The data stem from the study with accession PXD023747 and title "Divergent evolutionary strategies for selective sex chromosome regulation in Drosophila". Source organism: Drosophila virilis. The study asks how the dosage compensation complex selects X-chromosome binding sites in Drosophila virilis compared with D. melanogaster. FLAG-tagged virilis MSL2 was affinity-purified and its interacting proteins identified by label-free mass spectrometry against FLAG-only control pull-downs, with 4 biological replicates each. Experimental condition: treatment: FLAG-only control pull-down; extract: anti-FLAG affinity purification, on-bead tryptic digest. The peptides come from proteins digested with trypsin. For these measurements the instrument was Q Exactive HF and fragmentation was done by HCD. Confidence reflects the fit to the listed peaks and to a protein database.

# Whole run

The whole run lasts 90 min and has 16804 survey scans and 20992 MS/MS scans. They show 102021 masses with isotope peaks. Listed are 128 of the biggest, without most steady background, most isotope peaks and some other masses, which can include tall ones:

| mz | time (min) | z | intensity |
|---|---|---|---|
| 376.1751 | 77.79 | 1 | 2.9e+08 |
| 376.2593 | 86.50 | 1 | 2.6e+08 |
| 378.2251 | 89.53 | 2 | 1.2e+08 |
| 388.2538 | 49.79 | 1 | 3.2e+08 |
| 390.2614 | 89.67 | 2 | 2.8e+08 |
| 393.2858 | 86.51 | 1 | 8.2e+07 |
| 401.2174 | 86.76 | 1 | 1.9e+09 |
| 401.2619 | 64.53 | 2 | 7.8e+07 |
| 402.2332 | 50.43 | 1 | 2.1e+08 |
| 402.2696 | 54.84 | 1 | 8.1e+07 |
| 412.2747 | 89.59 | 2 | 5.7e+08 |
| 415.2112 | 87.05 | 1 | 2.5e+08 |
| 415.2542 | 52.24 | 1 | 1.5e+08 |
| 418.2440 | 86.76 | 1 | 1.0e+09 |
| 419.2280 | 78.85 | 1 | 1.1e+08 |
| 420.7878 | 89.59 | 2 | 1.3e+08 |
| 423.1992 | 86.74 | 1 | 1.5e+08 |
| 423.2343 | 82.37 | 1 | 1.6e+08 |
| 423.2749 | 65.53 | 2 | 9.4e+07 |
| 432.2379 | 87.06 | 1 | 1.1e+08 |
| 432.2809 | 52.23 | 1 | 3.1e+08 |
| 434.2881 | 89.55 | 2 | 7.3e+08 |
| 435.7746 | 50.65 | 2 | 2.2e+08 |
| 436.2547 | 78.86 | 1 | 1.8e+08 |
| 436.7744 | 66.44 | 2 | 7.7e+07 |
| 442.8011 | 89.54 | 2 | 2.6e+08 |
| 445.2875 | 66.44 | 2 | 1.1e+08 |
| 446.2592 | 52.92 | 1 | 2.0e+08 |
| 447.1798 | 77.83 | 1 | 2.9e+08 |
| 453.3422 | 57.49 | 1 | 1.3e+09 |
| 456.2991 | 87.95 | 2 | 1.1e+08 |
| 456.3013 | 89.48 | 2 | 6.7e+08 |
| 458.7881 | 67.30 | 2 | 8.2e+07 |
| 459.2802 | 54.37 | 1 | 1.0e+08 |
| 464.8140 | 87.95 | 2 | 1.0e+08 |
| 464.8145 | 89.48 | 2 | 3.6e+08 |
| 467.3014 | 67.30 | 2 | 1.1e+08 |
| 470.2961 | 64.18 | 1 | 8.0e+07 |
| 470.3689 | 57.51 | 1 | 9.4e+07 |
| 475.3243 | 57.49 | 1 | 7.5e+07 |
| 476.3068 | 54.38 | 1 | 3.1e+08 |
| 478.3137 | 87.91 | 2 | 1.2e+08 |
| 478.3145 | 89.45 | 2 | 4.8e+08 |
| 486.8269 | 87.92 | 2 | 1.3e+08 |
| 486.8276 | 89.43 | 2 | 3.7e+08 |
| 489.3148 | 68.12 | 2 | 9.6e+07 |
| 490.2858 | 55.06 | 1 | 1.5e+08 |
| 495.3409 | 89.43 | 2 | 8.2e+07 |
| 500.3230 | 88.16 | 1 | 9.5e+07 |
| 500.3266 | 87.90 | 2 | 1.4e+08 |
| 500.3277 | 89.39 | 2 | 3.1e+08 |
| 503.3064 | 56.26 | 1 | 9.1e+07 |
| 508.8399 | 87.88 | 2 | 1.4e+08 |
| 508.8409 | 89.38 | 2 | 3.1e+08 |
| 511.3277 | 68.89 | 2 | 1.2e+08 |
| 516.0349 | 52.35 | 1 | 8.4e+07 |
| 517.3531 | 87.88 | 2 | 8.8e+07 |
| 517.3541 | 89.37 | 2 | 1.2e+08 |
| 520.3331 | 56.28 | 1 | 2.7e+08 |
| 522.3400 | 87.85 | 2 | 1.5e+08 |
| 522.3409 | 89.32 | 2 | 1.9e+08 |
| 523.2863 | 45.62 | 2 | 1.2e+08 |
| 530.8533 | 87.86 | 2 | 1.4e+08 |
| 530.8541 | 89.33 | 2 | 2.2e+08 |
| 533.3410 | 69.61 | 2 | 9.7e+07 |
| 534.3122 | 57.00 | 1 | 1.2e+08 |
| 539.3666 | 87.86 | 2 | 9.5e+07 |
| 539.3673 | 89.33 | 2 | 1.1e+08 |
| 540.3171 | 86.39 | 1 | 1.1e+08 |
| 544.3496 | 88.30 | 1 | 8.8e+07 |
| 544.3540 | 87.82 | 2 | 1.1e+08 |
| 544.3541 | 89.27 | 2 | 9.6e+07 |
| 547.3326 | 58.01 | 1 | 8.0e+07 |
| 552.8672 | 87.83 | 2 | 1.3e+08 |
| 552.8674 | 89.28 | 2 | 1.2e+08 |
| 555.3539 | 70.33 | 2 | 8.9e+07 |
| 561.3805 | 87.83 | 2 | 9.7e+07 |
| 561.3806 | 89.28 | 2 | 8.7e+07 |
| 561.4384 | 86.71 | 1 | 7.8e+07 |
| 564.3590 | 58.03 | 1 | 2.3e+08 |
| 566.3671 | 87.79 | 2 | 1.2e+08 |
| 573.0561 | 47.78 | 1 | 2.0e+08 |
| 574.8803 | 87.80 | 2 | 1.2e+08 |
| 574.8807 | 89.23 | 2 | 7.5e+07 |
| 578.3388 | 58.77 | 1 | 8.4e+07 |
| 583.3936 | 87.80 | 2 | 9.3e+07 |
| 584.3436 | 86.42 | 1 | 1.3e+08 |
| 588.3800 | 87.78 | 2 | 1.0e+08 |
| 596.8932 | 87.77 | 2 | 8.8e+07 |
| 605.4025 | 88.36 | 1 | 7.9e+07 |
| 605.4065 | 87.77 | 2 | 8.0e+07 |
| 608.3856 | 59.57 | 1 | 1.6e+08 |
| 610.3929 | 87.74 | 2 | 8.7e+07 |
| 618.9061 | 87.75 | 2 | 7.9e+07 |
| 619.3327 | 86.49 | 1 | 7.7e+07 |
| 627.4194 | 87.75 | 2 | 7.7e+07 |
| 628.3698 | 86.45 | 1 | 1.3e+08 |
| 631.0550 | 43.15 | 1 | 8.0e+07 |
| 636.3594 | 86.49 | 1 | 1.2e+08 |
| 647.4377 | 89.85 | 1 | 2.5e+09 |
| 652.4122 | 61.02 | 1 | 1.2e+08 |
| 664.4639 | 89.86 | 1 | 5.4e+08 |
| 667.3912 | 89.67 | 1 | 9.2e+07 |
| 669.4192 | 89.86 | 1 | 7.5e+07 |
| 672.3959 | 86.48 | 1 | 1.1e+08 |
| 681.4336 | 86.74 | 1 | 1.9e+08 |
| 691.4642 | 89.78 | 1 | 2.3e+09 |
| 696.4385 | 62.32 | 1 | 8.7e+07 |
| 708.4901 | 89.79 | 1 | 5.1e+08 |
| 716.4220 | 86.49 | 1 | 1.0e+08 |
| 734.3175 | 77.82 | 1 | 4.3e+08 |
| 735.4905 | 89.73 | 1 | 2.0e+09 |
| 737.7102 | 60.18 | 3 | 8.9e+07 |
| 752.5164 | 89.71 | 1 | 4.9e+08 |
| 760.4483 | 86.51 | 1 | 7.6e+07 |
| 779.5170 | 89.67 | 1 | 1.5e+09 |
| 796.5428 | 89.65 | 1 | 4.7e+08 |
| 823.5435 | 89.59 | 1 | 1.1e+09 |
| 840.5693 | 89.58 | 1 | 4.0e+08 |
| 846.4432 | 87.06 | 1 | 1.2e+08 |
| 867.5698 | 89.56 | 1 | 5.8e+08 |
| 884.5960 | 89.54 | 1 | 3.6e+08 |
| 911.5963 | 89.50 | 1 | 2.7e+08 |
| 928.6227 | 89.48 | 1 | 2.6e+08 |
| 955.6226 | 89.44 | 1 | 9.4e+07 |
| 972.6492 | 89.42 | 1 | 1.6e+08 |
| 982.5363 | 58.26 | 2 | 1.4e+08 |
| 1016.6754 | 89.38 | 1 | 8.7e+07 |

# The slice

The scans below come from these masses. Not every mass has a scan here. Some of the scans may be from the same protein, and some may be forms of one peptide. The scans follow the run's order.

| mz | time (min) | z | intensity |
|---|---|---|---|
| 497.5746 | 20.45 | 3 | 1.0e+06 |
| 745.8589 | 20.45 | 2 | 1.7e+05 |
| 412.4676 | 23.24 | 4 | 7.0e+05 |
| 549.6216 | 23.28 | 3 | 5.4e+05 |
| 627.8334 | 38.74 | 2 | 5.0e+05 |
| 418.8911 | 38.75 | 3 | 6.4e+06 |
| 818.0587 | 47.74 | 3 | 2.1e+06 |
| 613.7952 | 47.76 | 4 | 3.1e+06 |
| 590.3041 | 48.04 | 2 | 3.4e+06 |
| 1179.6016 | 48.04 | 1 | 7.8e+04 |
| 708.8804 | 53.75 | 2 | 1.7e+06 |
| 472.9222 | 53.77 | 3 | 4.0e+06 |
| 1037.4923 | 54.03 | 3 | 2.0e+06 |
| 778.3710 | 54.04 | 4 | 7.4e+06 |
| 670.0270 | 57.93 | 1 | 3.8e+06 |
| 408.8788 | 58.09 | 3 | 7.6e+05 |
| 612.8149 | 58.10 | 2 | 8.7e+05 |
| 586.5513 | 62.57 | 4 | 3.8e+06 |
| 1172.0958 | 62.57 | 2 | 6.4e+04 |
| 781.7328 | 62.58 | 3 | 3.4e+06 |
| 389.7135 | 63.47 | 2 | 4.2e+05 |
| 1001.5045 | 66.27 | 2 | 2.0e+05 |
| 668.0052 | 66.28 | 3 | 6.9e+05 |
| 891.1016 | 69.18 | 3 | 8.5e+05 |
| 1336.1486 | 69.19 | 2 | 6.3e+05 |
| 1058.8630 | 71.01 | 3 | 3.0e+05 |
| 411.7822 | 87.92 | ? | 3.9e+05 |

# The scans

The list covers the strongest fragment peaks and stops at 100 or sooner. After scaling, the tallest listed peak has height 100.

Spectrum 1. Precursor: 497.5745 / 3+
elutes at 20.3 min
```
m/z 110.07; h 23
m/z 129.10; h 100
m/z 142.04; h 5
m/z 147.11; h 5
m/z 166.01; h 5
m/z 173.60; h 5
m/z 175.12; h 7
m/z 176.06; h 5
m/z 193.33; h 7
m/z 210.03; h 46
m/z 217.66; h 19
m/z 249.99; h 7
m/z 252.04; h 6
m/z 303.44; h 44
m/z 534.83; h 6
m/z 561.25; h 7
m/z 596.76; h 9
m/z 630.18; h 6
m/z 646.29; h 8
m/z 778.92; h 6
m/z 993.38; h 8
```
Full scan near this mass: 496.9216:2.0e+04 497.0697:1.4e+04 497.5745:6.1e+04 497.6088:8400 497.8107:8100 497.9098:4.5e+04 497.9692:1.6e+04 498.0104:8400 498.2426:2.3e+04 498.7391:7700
Possible peptides:
1) AKVAKEDDDEQSR (90%)
Protein: M-phase phosphoprotein 6 (Dvir\GJ16137, B4MDN7)
Fragment ions: y(10)++ (596.76); y(8)+ (993.38); y(11)++ (646.29); y(1)+ (175.12)

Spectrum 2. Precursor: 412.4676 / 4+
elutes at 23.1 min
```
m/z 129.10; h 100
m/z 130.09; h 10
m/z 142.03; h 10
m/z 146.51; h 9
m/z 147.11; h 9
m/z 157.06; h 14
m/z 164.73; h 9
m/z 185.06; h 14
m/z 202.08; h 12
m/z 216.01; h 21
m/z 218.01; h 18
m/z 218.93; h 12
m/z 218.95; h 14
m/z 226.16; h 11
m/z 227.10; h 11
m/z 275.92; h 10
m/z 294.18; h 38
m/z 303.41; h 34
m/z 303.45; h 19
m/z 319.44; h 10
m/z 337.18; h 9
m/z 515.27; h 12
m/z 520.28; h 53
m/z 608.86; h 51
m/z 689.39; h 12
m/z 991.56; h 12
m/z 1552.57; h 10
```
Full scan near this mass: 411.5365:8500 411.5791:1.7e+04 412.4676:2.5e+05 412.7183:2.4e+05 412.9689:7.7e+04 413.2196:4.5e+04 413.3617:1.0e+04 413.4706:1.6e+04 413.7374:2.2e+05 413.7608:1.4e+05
Possible peptides:
1) SNDNPKSQKKPEFK (90%)
Protein: M-phase phosphoprotein 6 (Dvir\GJ16137, B4MDN7)
Fragment ions: y(1)-H2O+ (129.10); y(4)+ (520.28); y(10)++ (608.86); y(2)+ (294.18); b(2)-NH3+ (185.06); y(8)+ (991.56); b(2)+ (202.08); y(1)-NH3+ (130.09); y(1)+ (147.11)

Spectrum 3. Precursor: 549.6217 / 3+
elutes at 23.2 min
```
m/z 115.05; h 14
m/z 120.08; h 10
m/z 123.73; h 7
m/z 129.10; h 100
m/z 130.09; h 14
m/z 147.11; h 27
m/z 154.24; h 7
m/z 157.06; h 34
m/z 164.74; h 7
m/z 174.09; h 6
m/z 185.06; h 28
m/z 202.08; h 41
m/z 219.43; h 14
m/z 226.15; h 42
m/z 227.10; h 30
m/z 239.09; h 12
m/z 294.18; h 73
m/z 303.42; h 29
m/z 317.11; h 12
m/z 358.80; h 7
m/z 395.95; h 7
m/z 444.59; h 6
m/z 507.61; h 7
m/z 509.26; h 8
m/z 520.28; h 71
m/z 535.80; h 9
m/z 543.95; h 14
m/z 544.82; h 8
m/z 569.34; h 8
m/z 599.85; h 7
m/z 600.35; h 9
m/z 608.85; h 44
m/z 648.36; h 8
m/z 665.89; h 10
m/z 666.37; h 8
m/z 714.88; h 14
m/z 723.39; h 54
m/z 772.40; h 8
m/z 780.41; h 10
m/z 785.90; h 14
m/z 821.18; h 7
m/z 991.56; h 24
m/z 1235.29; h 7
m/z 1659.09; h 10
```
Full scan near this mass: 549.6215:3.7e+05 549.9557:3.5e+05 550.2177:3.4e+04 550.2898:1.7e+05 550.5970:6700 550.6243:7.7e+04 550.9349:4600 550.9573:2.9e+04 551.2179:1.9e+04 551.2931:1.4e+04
Same neutral mass as scan 2, at another charge and at about the same time. The peaks in common include that scan's b(2)+, y(1)+, y(2)+, y(4)+, y(8)+ and y(10)++.
Possible peptides:
1) SNDNPKSQKKPEFK (99%)
Protein: M-phase phosphoprotein 6 (Dvir\GJ16137, B4MDN7)
Fragment ions: y(1)-H2O+ (129.10); y(2)+ (294.18); y(4)+ (520.28); y(12)++ (723.39); y(10)++ (608.85); int(PK) (226.15); b(2)+ (202.08); int(PE) (227.10); b(2)-NH3+ (185.06); y(1)+ (147.11); y(8)+ (991.56); prec-NH3+++ (543.95); y(12)-NH3++ (714.88); y(1)-NH3+ (130.09); b(3)+ (317.11); immonium F (120.08); y(13)++ (780.41); y(10)-NH3++ (600.35); y(5)+ (648.36); int(PKSQK) (569.34); y(10)-H2O++ (599.85); a(2)+ (174.09)

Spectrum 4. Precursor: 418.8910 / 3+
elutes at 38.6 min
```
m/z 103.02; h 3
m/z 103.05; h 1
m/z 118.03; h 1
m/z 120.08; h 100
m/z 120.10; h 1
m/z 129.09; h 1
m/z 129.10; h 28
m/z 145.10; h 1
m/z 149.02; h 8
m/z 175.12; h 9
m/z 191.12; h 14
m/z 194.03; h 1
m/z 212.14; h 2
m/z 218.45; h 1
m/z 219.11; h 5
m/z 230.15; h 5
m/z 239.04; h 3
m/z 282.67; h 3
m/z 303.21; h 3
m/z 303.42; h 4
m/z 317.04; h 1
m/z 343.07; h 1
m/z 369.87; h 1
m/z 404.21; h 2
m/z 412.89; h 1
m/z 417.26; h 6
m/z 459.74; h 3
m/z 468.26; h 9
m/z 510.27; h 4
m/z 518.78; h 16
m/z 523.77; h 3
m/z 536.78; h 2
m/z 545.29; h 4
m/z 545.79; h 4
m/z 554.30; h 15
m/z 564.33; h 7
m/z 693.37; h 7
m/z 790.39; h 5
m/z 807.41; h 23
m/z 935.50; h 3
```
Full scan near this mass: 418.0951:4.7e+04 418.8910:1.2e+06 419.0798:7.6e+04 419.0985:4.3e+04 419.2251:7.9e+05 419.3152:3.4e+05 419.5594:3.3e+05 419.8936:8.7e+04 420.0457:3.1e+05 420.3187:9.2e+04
Possible peptides:
1) FATKNEFNKR (99%)
Protein: M-phase phosphoprotein 6 (Dvir\GJ16137, B4MDN7)
Fragment ions: immonium F (120.08); y(6)+ (807.41); y(8)++ (518.78); y(9)++ (554.30); a(2)+ (191.12); y(7)++ (468.26); y(1)+ (175.12); y(4)+ (564.33); y(5)+ (693.37); y(3)+ (417.26); y(6)-NH3+ (790.39); int(TK) (230.15); b(2)+ (219.11); y(9)-H2O++ M+1 (545.79); y(9)-H2O++ (545.29); y(8)-NH3++ (510.27); y(7)+ (935.50); y(2)+ (303.21); y(4)++ (282.67); y(7)-NH3++ (459.74); int(TK-H2O) (212.14); y(6)++ (404.21); y(9)+++ (369.87); prec-H2O+++ (412.89)

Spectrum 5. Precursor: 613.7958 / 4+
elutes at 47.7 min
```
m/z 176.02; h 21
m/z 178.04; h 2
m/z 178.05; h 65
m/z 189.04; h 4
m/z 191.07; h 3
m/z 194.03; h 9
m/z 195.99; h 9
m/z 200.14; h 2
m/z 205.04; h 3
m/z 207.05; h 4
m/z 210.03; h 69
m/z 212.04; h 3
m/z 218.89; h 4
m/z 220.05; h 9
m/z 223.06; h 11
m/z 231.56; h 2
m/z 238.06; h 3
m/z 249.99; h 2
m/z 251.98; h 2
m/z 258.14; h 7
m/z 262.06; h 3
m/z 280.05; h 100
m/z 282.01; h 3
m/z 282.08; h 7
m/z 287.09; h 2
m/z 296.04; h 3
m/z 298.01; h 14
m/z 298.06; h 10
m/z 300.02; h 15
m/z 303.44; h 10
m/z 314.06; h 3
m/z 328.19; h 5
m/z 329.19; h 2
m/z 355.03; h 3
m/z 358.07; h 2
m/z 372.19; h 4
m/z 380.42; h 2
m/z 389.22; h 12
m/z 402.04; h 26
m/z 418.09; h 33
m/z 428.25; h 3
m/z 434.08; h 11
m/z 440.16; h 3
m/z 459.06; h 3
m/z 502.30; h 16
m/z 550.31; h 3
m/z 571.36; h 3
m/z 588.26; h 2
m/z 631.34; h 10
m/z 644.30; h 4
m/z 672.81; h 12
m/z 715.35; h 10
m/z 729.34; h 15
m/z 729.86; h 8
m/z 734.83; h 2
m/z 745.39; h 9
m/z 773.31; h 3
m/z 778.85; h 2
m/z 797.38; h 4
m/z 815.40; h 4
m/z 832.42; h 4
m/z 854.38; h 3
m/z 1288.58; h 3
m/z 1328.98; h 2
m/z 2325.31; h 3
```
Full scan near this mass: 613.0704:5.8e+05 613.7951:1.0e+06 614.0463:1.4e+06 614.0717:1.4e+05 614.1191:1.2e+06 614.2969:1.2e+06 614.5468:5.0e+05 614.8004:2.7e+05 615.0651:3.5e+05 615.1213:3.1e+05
Possible peptides:
1) VAKEDDDEQSRALYSNELNQK (90%)
Protein: M-phase phosphoprotein 6 (Dvir\GJ16137, B4MDN7)
Fragment ions: y(4)+ (502.30); b(13)++ (729.34); y(3)+ (389.22); b(12)++ (672.81); y(5)+ (631.34); y(6)+ (745.39); y(2)-NH3+ (258.14); y(7)+ (832.42); y(3)-NH3+ (372.19); y(7)-NH3+ (815.40); b(4)+ (428.25)

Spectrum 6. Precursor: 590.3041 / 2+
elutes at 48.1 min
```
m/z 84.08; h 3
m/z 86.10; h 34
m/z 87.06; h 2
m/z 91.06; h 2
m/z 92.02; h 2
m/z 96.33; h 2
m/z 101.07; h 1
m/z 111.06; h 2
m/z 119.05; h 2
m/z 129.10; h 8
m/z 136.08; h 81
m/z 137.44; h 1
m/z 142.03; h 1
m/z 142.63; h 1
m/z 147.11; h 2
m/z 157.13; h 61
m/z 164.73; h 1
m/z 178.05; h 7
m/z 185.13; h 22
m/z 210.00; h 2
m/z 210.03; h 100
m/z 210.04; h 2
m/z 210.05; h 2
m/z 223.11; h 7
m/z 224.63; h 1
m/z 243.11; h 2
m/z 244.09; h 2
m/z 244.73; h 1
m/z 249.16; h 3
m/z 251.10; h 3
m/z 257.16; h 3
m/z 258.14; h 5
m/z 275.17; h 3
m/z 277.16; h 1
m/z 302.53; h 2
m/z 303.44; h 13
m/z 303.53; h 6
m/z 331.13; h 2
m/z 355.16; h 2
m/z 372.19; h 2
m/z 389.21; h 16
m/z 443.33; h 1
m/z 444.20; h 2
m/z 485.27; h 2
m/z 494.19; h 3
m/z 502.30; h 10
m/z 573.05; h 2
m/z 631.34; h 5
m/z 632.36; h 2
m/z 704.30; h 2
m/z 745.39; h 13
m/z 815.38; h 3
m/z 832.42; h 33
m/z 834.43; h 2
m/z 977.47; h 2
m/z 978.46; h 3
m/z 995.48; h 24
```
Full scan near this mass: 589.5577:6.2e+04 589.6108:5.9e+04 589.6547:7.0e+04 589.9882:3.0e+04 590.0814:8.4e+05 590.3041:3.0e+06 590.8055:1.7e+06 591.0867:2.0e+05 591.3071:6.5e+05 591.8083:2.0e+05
Against scan 5, this peptide measures about 1272.56 Da lighter. Shared peaks include scan 5's y(3)+, y(4)+, y(5)+, y(6)+ and y(7)+.
Possible peptides:
1) ALYSNELNQK (99%)
Protein: M-phase phosphoprotein 6 (Dvir\GJ16137, B4MDN7)
Fragment ions: immonium Y (136.08); a(2)+ (157.13); immonium L/I (86.10); y(7)+ (832.42); y(8)+ (995.48); b(2)+ (185.13); y(3)+ (389.21); y(6)+ (745.39); y(4)+ (502.30); y(1)-H2O+ (129.10); int(YS-CO) (223.11); y(5)+ (631.34); y(2)-NH3+ (258.14); y(7)-NH3+ (815.38); y(2)+ (275.17); y(8)-NH3+ (978.46); int(YS) (251.10); int(YSNE) (494.19); y(2)-H2O+ (257.16); immonium K-NH3 (84.08); int(SNE) (331.13); y(1)+ (147.11); y(8)-H2O+ (977.47); y(3)-NH3+ (372.19); immonium N (87.06); y(4)-NH3+ (485.27); int(NQ) (243.11); int(NE) (244.09); immonium Q (101.07)

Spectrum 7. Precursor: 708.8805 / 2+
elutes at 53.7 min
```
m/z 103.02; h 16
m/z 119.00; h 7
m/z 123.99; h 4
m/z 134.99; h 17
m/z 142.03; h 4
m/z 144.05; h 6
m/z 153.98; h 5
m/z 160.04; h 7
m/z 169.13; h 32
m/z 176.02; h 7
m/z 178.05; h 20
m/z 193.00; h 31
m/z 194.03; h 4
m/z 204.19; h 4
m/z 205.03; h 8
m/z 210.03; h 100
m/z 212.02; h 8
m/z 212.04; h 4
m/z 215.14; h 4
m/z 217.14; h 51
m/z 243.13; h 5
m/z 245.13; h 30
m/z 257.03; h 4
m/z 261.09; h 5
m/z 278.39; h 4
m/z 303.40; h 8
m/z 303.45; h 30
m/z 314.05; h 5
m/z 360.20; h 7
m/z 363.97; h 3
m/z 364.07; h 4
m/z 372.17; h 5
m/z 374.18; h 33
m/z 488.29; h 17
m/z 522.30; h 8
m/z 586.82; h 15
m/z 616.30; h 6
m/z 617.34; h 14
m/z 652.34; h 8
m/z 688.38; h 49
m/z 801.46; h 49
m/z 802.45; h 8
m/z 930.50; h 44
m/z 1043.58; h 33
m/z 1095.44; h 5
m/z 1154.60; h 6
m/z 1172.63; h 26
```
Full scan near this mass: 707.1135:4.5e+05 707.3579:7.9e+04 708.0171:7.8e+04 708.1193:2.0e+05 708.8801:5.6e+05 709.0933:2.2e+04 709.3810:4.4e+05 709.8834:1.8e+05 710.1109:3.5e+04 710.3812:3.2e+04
Possible peptides:
1) LMELELAEKQGR (99%)
Protein: M-phase phosphoprotein 6 (Dvir\GJ16137, B4MDN7)
Fragment ions: a(2)+ (217.14); y(7)+ (801.46); y(6)+ (688.38); y(8)+ (930.50); b(3)+ (374.18); y(9)+ (1043.58); b(2)+ (245.13); y(10)+ (1172.63); y(4)+ (488.29); y(10)++ (586.82); y(5)+ (617.34); y(9)++ (522.30); y(11)++ (652.34); y(3)+ (360.20); b(5)+ (616.30); y(10)-H2O+ (1154.60); int(ME) (261.09); int(EL) (243.13); int(EL-CO) (215.14)

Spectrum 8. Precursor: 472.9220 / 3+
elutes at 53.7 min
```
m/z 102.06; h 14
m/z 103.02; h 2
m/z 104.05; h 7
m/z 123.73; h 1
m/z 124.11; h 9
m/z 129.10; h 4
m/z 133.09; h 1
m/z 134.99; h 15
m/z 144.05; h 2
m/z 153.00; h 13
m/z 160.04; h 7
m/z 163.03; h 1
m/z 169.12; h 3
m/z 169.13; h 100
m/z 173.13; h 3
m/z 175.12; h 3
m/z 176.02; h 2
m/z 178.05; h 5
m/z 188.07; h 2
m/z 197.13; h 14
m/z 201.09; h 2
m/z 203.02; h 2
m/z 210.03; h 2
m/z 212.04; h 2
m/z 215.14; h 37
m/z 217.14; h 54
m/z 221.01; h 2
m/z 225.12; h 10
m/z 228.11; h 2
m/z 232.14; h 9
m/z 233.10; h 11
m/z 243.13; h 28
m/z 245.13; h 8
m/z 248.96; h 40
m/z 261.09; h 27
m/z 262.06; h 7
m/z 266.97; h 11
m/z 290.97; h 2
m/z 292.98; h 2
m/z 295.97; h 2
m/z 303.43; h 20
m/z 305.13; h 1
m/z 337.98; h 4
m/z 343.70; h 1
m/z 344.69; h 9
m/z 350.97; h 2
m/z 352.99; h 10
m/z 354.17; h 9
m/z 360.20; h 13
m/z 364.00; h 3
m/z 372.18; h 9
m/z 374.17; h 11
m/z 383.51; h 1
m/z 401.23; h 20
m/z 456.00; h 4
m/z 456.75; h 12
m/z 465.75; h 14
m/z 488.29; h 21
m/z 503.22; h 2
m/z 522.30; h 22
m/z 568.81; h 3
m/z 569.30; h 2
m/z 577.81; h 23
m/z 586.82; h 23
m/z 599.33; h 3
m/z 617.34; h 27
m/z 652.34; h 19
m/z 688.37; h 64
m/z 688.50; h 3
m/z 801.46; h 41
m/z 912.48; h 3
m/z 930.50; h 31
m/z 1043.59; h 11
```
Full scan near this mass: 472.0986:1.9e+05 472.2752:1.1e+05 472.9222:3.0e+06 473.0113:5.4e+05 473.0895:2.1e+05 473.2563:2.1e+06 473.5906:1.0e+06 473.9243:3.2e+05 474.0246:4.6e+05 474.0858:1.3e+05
Same neutral mass as scan 7, at another charge and at about the same time. Shared peaks include that scan's y(5)+, y(6)+, y(7)+, y(8)+, y(9)+, y(9)++, y(10)++ and y(11)++.
Possible peptides:
1) LMELELAEKQGR (99%)
Protein: M-phase phosphoprotein 6 (Dvir\GJ16137, B4MDN7)
Fragment ions: y(6)+ (688.37); a(2)+ (217.14); y(7)+ (801.46); int(EL-CO) (215.14); y(8)+ (930.50); int(EL) (243.13); y(5)+ (617.34); int(ME) (261.09); y(10)-H2O++ (577.81); y(10)++ (586.82); y(9)++ (522.30); y(4)+ (488.29); y(7)++ (401.23); y(11)++ (652.34); immonium E (102.06); y(8)++ (465.75); y(3)+ (360.20); y(8)-H2O++ (456.75); int(ME-CO) (233.10); b(3)+ (374.17); y(9)+ (1043.59); int(EL-H2O) (225.12); y(2)+ (232.14); int(ELE-H2O) (354.17); int(ELE) (372.18); y(6)++ (344.69); b(2)+ (245.13); immonium M (104.05); y(8)-H2O+ (912.48); y(1)+ (175.12); y(5)-H2O+ (599.33); int(MELE) (503.22); int(AE) (201.09)

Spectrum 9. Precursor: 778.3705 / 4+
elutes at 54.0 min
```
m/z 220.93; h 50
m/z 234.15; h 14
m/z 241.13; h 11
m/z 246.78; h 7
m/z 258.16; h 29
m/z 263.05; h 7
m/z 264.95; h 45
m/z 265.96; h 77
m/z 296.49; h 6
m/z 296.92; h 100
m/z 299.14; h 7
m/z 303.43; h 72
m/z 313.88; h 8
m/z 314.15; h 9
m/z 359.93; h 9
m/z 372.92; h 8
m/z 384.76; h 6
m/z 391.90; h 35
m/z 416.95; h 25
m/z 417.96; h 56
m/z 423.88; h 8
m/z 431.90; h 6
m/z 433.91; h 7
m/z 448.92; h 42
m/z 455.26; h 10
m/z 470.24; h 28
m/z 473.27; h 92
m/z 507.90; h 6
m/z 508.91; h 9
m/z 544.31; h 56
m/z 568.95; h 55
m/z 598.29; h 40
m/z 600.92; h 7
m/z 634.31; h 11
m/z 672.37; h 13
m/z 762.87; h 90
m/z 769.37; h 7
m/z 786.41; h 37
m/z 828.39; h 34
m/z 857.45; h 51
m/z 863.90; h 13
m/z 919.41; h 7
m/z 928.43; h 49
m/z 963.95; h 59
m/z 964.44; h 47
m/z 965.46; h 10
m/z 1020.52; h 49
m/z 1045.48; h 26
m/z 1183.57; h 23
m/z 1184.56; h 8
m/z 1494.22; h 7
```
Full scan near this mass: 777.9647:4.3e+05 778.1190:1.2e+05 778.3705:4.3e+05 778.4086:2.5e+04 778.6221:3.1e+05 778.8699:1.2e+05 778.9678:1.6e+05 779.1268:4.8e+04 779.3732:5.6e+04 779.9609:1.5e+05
Possible peptides:
1) TRPDQPKDITDQEMAEAYYANQAPAASK isolated at M+1 (99%)
Protein: M-phase phosphoprotein 6 (Dvir\GJ16137, B4MDN7)
Fragment ions: y(5)+ (473.27); b(13)++ (762.87); b(17)++ (963.95); y(6)+ (544.31); y(9)+ (857.45); b(16)++ (928.43); y(10)+ (1020.52); b(5)+ (598.29); y(8)+ (786.41); b(14)++ (828.39); b(2)+ (258.16); b(4)+ (470.24); b(18)++ (1045.48); y(11)+ (1183.57); y(2)+ (234.15); y(7)+ (672.37); b(15)++ (863.90); b(11)++ (634.31); b(2)-NH3+ (241.13); y(5)-H2O+ (455.26); b(13)+++ (508.91); int(ANQ) (314.15); b(16)-H2O++ (919.41); y(8)-NH3+ (769.37)

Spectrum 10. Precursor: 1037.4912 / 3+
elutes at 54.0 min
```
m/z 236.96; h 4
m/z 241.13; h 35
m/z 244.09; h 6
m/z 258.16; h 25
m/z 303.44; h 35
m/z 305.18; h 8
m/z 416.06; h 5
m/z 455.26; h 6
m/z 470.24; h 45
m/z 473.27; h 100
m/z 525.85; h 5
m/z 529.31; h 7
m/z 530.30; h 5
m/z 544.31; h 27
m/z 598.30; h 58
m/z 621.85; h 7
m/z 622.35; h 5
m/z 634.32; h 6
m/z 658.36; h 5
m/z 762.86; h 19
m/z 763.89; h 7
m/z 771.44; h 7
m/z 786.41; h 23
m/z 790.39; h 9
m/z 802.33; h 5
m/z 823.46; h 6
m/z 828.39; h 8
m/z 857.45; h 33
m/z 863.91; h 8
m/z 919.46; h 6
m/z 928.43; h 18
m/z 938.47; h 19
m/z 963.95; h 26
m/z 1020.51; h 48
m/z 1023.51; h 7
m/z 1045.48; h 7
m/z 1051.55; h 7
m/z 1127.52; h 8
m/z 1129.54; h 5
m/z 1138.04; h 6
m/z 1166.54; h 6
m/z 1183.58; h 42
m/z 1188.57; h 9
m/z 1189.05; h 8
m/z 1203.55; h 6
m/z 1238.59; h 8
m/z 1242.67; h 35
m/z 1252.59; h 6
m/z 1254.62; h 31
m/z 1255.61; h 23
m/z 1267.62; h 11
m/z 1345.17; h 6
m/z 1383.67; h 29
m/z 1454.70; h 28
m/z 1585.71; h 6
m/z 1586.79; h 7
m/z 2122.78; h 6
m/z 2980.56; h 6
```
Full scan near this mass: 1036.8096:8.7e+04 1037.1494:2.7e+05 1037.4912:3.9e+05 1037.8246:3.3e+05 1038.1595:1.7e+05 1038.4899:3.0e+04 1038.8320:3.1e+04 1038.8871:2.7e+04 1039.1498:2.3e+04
Possible peptides:
1) TRPDQPKDITDQEMAEAYYANQAPAASK isolated at M+1 (99%)
Protein: M-phase phosphoprotein 6 (Dvir\GJ16137, B4MDN7)
Fragment ions: y(5)+ (473.27); b(5)+ (598.30); y(10)+ (1020.51); b(4)+ (470.24); y(11)+ (1183.58); b(2)-NH3+ (241.13); y(9)+ (857.45); y(12)+ (1254.62); y(13)+ (1383.67); y(14)+ (1454.70); y(6)+ (544.31); b(17)++ (963.95); b(2)+ (258.16); y(8)+ (786.41); b(13)++ (762.86); b(8)+ (938.47); b(16)++ (928.43); b(11)+ (1267.62); b(15)++ (863.91); b(14)++ (828.39); y(3)+ (305.18); b(18)++ (1045.48); b(9)+ (1051.55); y(15)+ (1585.71); y(11)-NH3+ (1166.54); int(DQ) (244.09); b(11)++ (634.32); y(5)-H2O+ (455.26)

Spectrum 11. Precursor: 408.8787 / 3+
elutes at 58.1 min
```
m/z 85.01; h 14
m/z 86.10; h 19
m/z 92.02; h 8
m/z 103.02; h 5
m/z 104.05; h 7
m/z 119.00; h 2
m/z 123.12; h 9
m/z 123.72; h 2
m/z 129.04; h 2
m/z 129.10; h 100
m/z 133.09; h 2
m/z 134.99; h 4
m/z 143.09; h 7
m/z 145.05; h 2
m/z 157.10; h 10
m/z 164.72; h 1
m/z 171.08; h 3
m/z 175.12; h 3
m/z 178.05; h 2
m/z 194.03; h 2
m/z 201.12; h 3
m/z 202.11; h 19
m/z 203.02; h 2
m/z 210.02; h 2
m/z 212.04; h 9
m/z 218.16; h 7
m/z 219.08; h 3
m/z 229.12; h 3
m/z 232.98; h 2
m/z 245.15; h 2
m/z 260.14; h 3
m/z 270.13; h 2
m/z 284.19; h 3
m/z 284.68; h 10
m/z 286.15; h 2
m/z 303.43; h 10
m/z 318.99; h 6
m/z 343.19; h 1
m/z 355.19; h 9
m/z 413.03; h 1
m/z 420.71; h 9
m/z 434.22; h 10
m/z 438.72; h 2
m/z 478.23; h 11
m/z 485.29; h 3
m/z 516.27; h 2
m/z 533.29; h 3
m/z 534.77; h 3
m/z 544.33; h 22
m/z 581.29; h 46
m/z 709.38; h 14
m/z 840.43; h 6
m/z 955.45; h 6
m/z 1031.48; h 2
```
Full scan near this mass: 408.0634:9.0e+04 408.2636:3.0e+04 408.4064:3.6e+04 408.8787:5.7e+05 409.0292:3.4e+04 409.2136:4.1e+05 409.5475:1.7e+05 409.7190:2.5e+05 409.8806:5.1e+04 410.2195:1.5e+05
Possible peptides:
1) GVLDMKFMQR (99%)
Protein: M-phase phosphoprotein 6 (Dvir\GJ16137, B4MDN7)
Fragment ions: a(2)+ (129.10); y(4)+ (581.29); immonium L/I (86.10); y(5)+ (709.38); y(7)++ (478.23); y(3)+ (434.22); b(2)+ (157.10); y(6)++ (420.71); y(5)++ (355.19); immonium M (104.05); y(7)+ (955.45); y(6)+ (840.43); y(8)++ (534.77); int(LD) (229.12); y(1)+ (175.12); int(LD-CO) (201.12); int(MK) (260.14); y(2)-NH3+ (286.15)

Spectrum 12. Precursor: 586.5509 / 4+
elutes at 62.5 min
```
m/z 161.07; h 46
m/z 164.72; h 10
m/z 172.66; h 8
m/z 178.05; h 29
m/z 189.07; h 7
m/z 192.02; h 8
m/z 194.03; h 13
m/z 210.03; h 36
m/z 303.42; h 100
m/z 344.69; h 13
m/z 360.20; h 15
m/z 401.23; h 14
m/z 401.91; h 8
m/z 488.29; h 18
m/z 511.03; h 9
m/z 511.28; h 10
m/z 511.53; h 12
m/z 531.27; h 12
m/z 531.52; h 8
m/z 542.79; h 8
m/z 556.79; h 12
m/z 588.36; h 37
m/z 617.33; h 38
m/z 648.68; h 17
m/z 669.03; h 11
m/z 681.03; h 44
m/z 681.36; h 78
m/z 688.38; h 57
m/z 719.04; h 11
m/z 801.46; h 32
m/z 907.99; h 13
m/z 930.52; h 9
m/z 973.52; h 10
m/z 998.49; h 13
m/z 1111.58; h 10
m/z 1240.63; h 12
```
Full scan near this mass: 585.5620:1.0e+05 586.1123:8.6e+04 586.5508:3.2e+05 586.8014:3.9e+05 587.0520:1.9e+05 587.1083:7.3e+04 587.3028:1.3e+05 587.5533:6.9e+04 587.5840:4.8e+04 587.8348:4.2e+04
Compared with scan 7, the neutral mass is about 926.43 Da heavier. The peaks in common include that scan's y(3)+, y(4)+, y(5)+, y(6)+, y(7)+ and y(8)+.
Possible peptides:
1) GMNPELERLMELELAEKQGR (99%)
Protein: M-phase phosphoprotein 6 (Dvir\GJ16137, B4MDN7)
Fragment ions: y(17)+++ M+1 (681.36); y(6)+ (688.38); a(2)+ (161.07); y(17)+++ (681.03); y(5)+ (617.33); y(7)+ (801.46); y(4)+ (488.29); y(16)+++ (648.68); y(3)+ (360.20); y(7)++ (401.23); y(6)++ (344.69); y(15)++ (907.99); y(17)++++ M+2 (511.53); y(18)+++ (719.04); y(17)++++ M+1 (511.28); y(17)++++ (511.03); y(8)+ (930.52); b(2)+ (189.07)

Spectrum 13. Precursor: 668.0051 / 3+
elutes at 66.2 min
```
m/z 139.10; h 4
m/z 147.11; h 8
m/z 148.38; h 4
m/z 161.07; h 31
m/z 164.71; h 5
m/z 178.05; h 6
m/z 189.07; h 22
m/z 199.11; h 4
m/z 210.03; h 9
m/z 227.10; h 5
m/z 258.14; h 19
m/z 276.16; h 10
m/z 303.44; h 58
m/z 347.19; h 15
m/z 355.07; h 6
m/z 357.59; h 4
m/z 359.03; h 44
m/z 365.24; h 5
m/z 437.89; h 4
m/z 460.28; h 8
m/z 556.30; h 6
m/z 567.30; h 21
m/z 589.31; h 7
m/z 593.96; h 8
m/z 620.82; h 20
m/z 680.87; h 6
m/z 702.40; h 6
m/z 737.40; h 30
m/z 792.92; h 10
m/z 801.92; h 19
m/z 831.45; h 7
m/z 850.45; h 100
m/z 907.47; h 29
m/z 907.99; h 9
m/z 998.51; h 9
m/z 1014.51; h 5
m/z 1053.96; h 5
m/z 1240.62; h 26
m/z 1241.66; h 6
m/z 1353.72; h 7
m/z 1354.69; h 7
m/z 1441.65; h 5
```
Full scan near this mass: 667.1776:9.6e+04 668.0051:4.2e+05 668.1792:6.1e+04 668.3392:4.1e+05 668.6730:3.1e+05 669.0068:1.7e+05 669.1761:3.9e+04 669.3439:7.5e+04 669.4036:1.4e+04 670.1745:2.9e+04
Compared with scan 12, this peptide measures about 341.18 Da lighter. Shared peaks include that scan's b(2)+. Shifted by that mass, divided by the ion's charge: that scan's y(4)+ to 147.11 (y(1)+ here), y(5)+ to 276.16 (y(2)+ here), y(6)+ to 347.19 (y(3)+ here), y(7)+ to 460.28 (y(4)+ here), y(15)++ to 737.40 (y(12)++ here).
Possible peptides:
1) GMNPELERLMELELAEK (99%)
Protein: M-phase phosphoprotein 6 (Dvir\GJ16137, B4MDN7)
Fragment ions: y(14)++ (850.45); a(2)+ (161.07); y(12)++ (737.40); y(15)++ (907.47); b(2)+ (189.07); y(14)+++ (567.30); y(2)-H2O+ (258.14); y(13)++ (801.92); y(3)+ (347.19); y(13)-H2O++ (792.92); y(2)+ (276.16); y(4)+ (460.28); y(1)+ (147.11); y(5)+ (589.31); y(7)+ (831.45); y(11)++ (680.87); y(6)+ (702.40); int(PE) (227.10); int(PE-CO) (199.11)

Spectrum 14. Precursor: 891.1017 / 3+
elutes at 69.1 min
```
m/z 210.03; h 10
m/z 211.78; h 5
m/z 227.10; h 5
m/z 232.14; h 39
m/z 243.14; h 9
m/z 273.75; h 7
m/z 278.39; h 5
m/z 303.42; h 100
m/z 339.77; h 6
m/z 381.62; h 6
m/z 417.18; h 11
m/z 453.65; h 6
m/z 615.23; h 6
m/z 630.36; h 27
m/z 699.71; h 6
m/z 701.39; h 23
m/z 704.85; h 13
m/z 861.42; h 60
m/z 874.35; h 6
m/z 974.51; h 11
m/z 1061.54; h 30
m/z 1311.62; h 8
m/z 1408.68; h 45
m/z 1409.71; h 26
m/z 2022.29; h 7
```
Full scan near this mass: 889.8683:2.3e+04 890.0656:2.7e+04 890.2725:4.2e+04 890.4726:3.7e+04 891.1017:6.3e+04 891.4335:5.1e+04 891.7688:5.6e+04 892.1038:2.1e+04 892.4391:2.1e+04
Possible peptides:
1) MLNSNSNFIIEPSYSIC[Carbamidomethyl]AGLIDGR (90%)
Protein: M-phase phosphoprotein 6 (Dvir\GJ16137, B4MDN7)
Fragment ions: y(8)+ (861.42); y(13)+ (1408.68); y(2)+ (232.14); y(10)+ (1061.54); y(6)+ (630.36); y(7)+ (701.39); y(13)++ (704.85); y(9)+ (974.51); y(12)+ (1311.62); int(EP) (227.10)

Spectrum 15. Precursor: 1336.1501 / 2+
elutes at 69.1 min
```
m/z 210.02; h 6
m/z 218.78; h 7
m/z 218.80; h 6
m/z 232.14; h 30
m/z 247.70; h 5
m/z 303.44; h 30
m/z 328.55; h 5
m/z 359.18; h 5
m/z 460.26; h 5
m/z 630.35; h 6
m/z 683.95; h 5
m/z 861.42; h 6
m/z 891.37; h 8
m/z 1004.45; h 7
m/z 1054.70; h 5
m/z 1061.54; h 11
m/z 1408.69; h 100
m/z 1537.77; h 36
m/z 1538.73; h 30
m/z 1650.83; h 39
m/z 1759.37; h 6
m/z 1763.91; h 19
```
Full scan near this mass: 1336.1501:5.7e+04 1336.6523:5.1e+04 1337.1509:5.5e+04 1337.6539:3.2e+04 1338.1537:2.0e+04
The same neutral mass as scan 14, in a different charge state and at about the same time. Recurring here: scan 14's y(2)+, y(6)+, y(8)+, y(10)+ and y(13)+.
Possible peptides:
1) MLNSNSNFIIEPSYSIC[Carbamidomethyl]AGLIDGR (90%)
Protein: M-phase phosphoprotein 6 (Dvir\GJ16137, B4MDN7)
Fragment ions: y(13)+ (1408.69); y(15)+ (1650.83); y(2)+ (232.14); y(16)+ (1763.91); y(10)+ (1061.54); b(8)-NH3+ (891.37); b(9)-NH3+ (1004.45); y(6)+ (630.35); y(8)+ (861.42); b(3)+ (359.18); y(4)+ (460.26)

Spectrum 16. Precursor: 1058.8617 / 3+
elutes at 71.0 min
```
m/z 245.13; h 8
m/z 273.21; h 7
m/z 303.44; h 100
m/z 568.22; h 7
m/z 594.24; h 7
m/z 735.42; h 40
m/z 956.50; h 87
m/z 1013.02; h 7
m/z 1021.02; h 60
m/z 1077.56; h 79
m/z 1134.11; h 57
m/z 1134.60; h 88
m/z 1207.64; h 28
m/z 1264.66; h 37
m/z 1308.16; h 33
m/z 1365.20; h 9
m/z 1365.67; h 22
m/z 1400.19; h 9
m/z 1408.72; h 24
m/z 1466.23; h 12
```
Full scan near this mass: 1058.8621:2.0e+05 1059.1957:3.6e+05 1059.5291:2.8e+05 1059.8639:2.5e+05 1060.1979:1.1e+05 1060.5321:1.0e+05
Possible peptides:
1) MLNSNSNFIIEPSYSIC[Carbamidomethyl]AGLIDGRLSFR (90%)
Protein: M-phase phosphoprotein 6 (Dvir\GJ16137, B4MDN7)
Fragment ions: y(17)++ (956.50); y(19)++ (1077.56); y(18)++ (1021.02); y(20)++ (1134.11); y(6)+ (735.42); y(22)++ (1264.66); y(23)++ (1308.16); y(21)++ (1207.64); y(25)++ (1408.72); y(25)-NH3++ (1400.19); y(24)++ (1365.20); b(2)+ (245.13)

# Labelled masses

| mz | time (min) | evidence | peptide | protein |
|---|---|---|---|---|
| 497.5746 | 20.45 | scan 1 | AKVAKEDDDEQSR | M-phase phosphoprotein 6 (B4MDN7) |
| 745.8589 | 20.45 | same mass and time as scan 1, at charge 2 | AKVAKEDDDEQSR | M-phase phosphoprotein 6 (B4MDN7) |
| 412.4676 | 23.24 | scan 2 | SNDNPKSQKKPEFK | M-phase phosphoprotein 6 (B4MDN7) |
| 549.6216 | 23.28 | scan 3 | SNDNPKSQKKPEFK | M-phase phosphoprotein 6 (B4MDN7) |
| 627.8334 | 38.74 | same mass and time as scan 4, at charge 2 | FATKNEFNKR | M-phase phosphoprotein 6 (B4MDN7) |
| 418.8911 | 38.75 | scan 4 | FATKNEFNKR | M-phase phosphoprotein 6 (B4MDN7) |
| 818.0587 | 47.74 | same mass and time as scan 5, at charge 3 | VAKEDDDEQSRALYSNELNQK | M-phase phosphoprotein 6 (B4MDN7) |
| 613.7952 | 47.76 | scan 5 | VAKEDDDEQSRALYSNELNQK | M-phase phosphoprotein 6 (B4MDN7) |
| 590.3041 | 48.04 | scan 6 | ALYSNELNQK | M-phase phosphoprotein 6 (B4MDN7) |
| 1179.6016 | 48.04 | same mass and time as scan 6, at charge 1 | ALYSNELNQK | M-phase phosphoprotein 6 (B4MDN7) |
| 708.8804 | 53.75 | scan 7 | LMELELAEKQGR | M-phase phosphoprotein 6 (B4MDN7) |
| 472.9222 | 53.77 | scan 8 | LMELELAEKQGR | M-phase phosphoprotein 6 (B4MDN7) |
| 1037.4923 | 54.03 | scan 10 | TRPDQPKDITDQEMAEAYYANQAPAASK isolated at M+1 | M-phase phosphoprotein 6 (B4MDN7) |
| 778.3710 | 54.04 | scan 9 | TRPDQPKDITDQEMAEAYYANQAPAASK isolated at M+1 | M-phase phosphoprotein 6 (B4MDN7) |
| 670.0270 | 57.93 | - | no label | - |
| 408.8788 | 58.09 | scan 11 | GVLDMKFMQR | M-phase phosphoprotein 6 (B4MDN7) |
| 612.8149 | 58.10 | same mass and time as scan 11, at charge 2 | GVLDMKFMQR | M-phase phosphoprotein 6 (B4MDN7) |
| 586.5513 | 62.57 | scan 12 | GMNPELERLMELELAEKQGR | M-phase phosphoprotein 6 (B4MDN7) |
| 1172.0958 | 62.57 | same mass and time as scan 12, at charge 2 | GMNPELERLMELELAEKQGR | M-phase phosphoprotein 6 (B4MDN7) |
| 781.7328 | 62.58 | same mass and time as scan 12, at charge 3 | GMNPELERLMELELAEKQGR | M-phase phosphoprotein 6 (B4MDN7) |
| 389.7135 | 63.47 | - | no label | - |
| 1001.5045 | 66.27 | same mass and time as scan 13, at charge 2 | GMNPELERLMELELAEK | M-phase phosphoprotein 6 (B4MDN7) |
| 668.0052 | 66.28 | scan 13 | GMNPELERLMELELAEK | M-phase phosphoprotein 6 (B4MDN7) |
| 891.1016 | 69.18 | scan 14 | MLNSNSNFIIEPSYSIC[Carbamidomethyl]AGLIDGR | M-phase phosphoprotein 6 (B4MDN7) |
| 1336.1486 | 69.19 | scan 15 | MLNSNSNFIIEPSYSIC[Carbamidomethyl]AGLIDGR | M-phase phosphoprotein 6 (B4MDN7) |
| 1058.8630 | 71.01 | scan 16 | MLNSNSNFIIEPSYSIC[Carbamidomethyl]AGLIDGRLSFR | M-phase phosphoprotein 6 (B4MDN7) |
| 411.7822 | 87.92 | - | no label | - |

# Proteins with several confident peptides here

- Scans 1, 2, 3, 4, 5, 6, 7, 8, 9, 10, 11, 12, 13, 14, 15 and 16: 12 peptides of M-phase phosphoprotein 6 (Dvir\GJ16137, B4MDN7). These scans cover residues 12-21, 24-122, 128-137 and 139-152 of its 164 residues.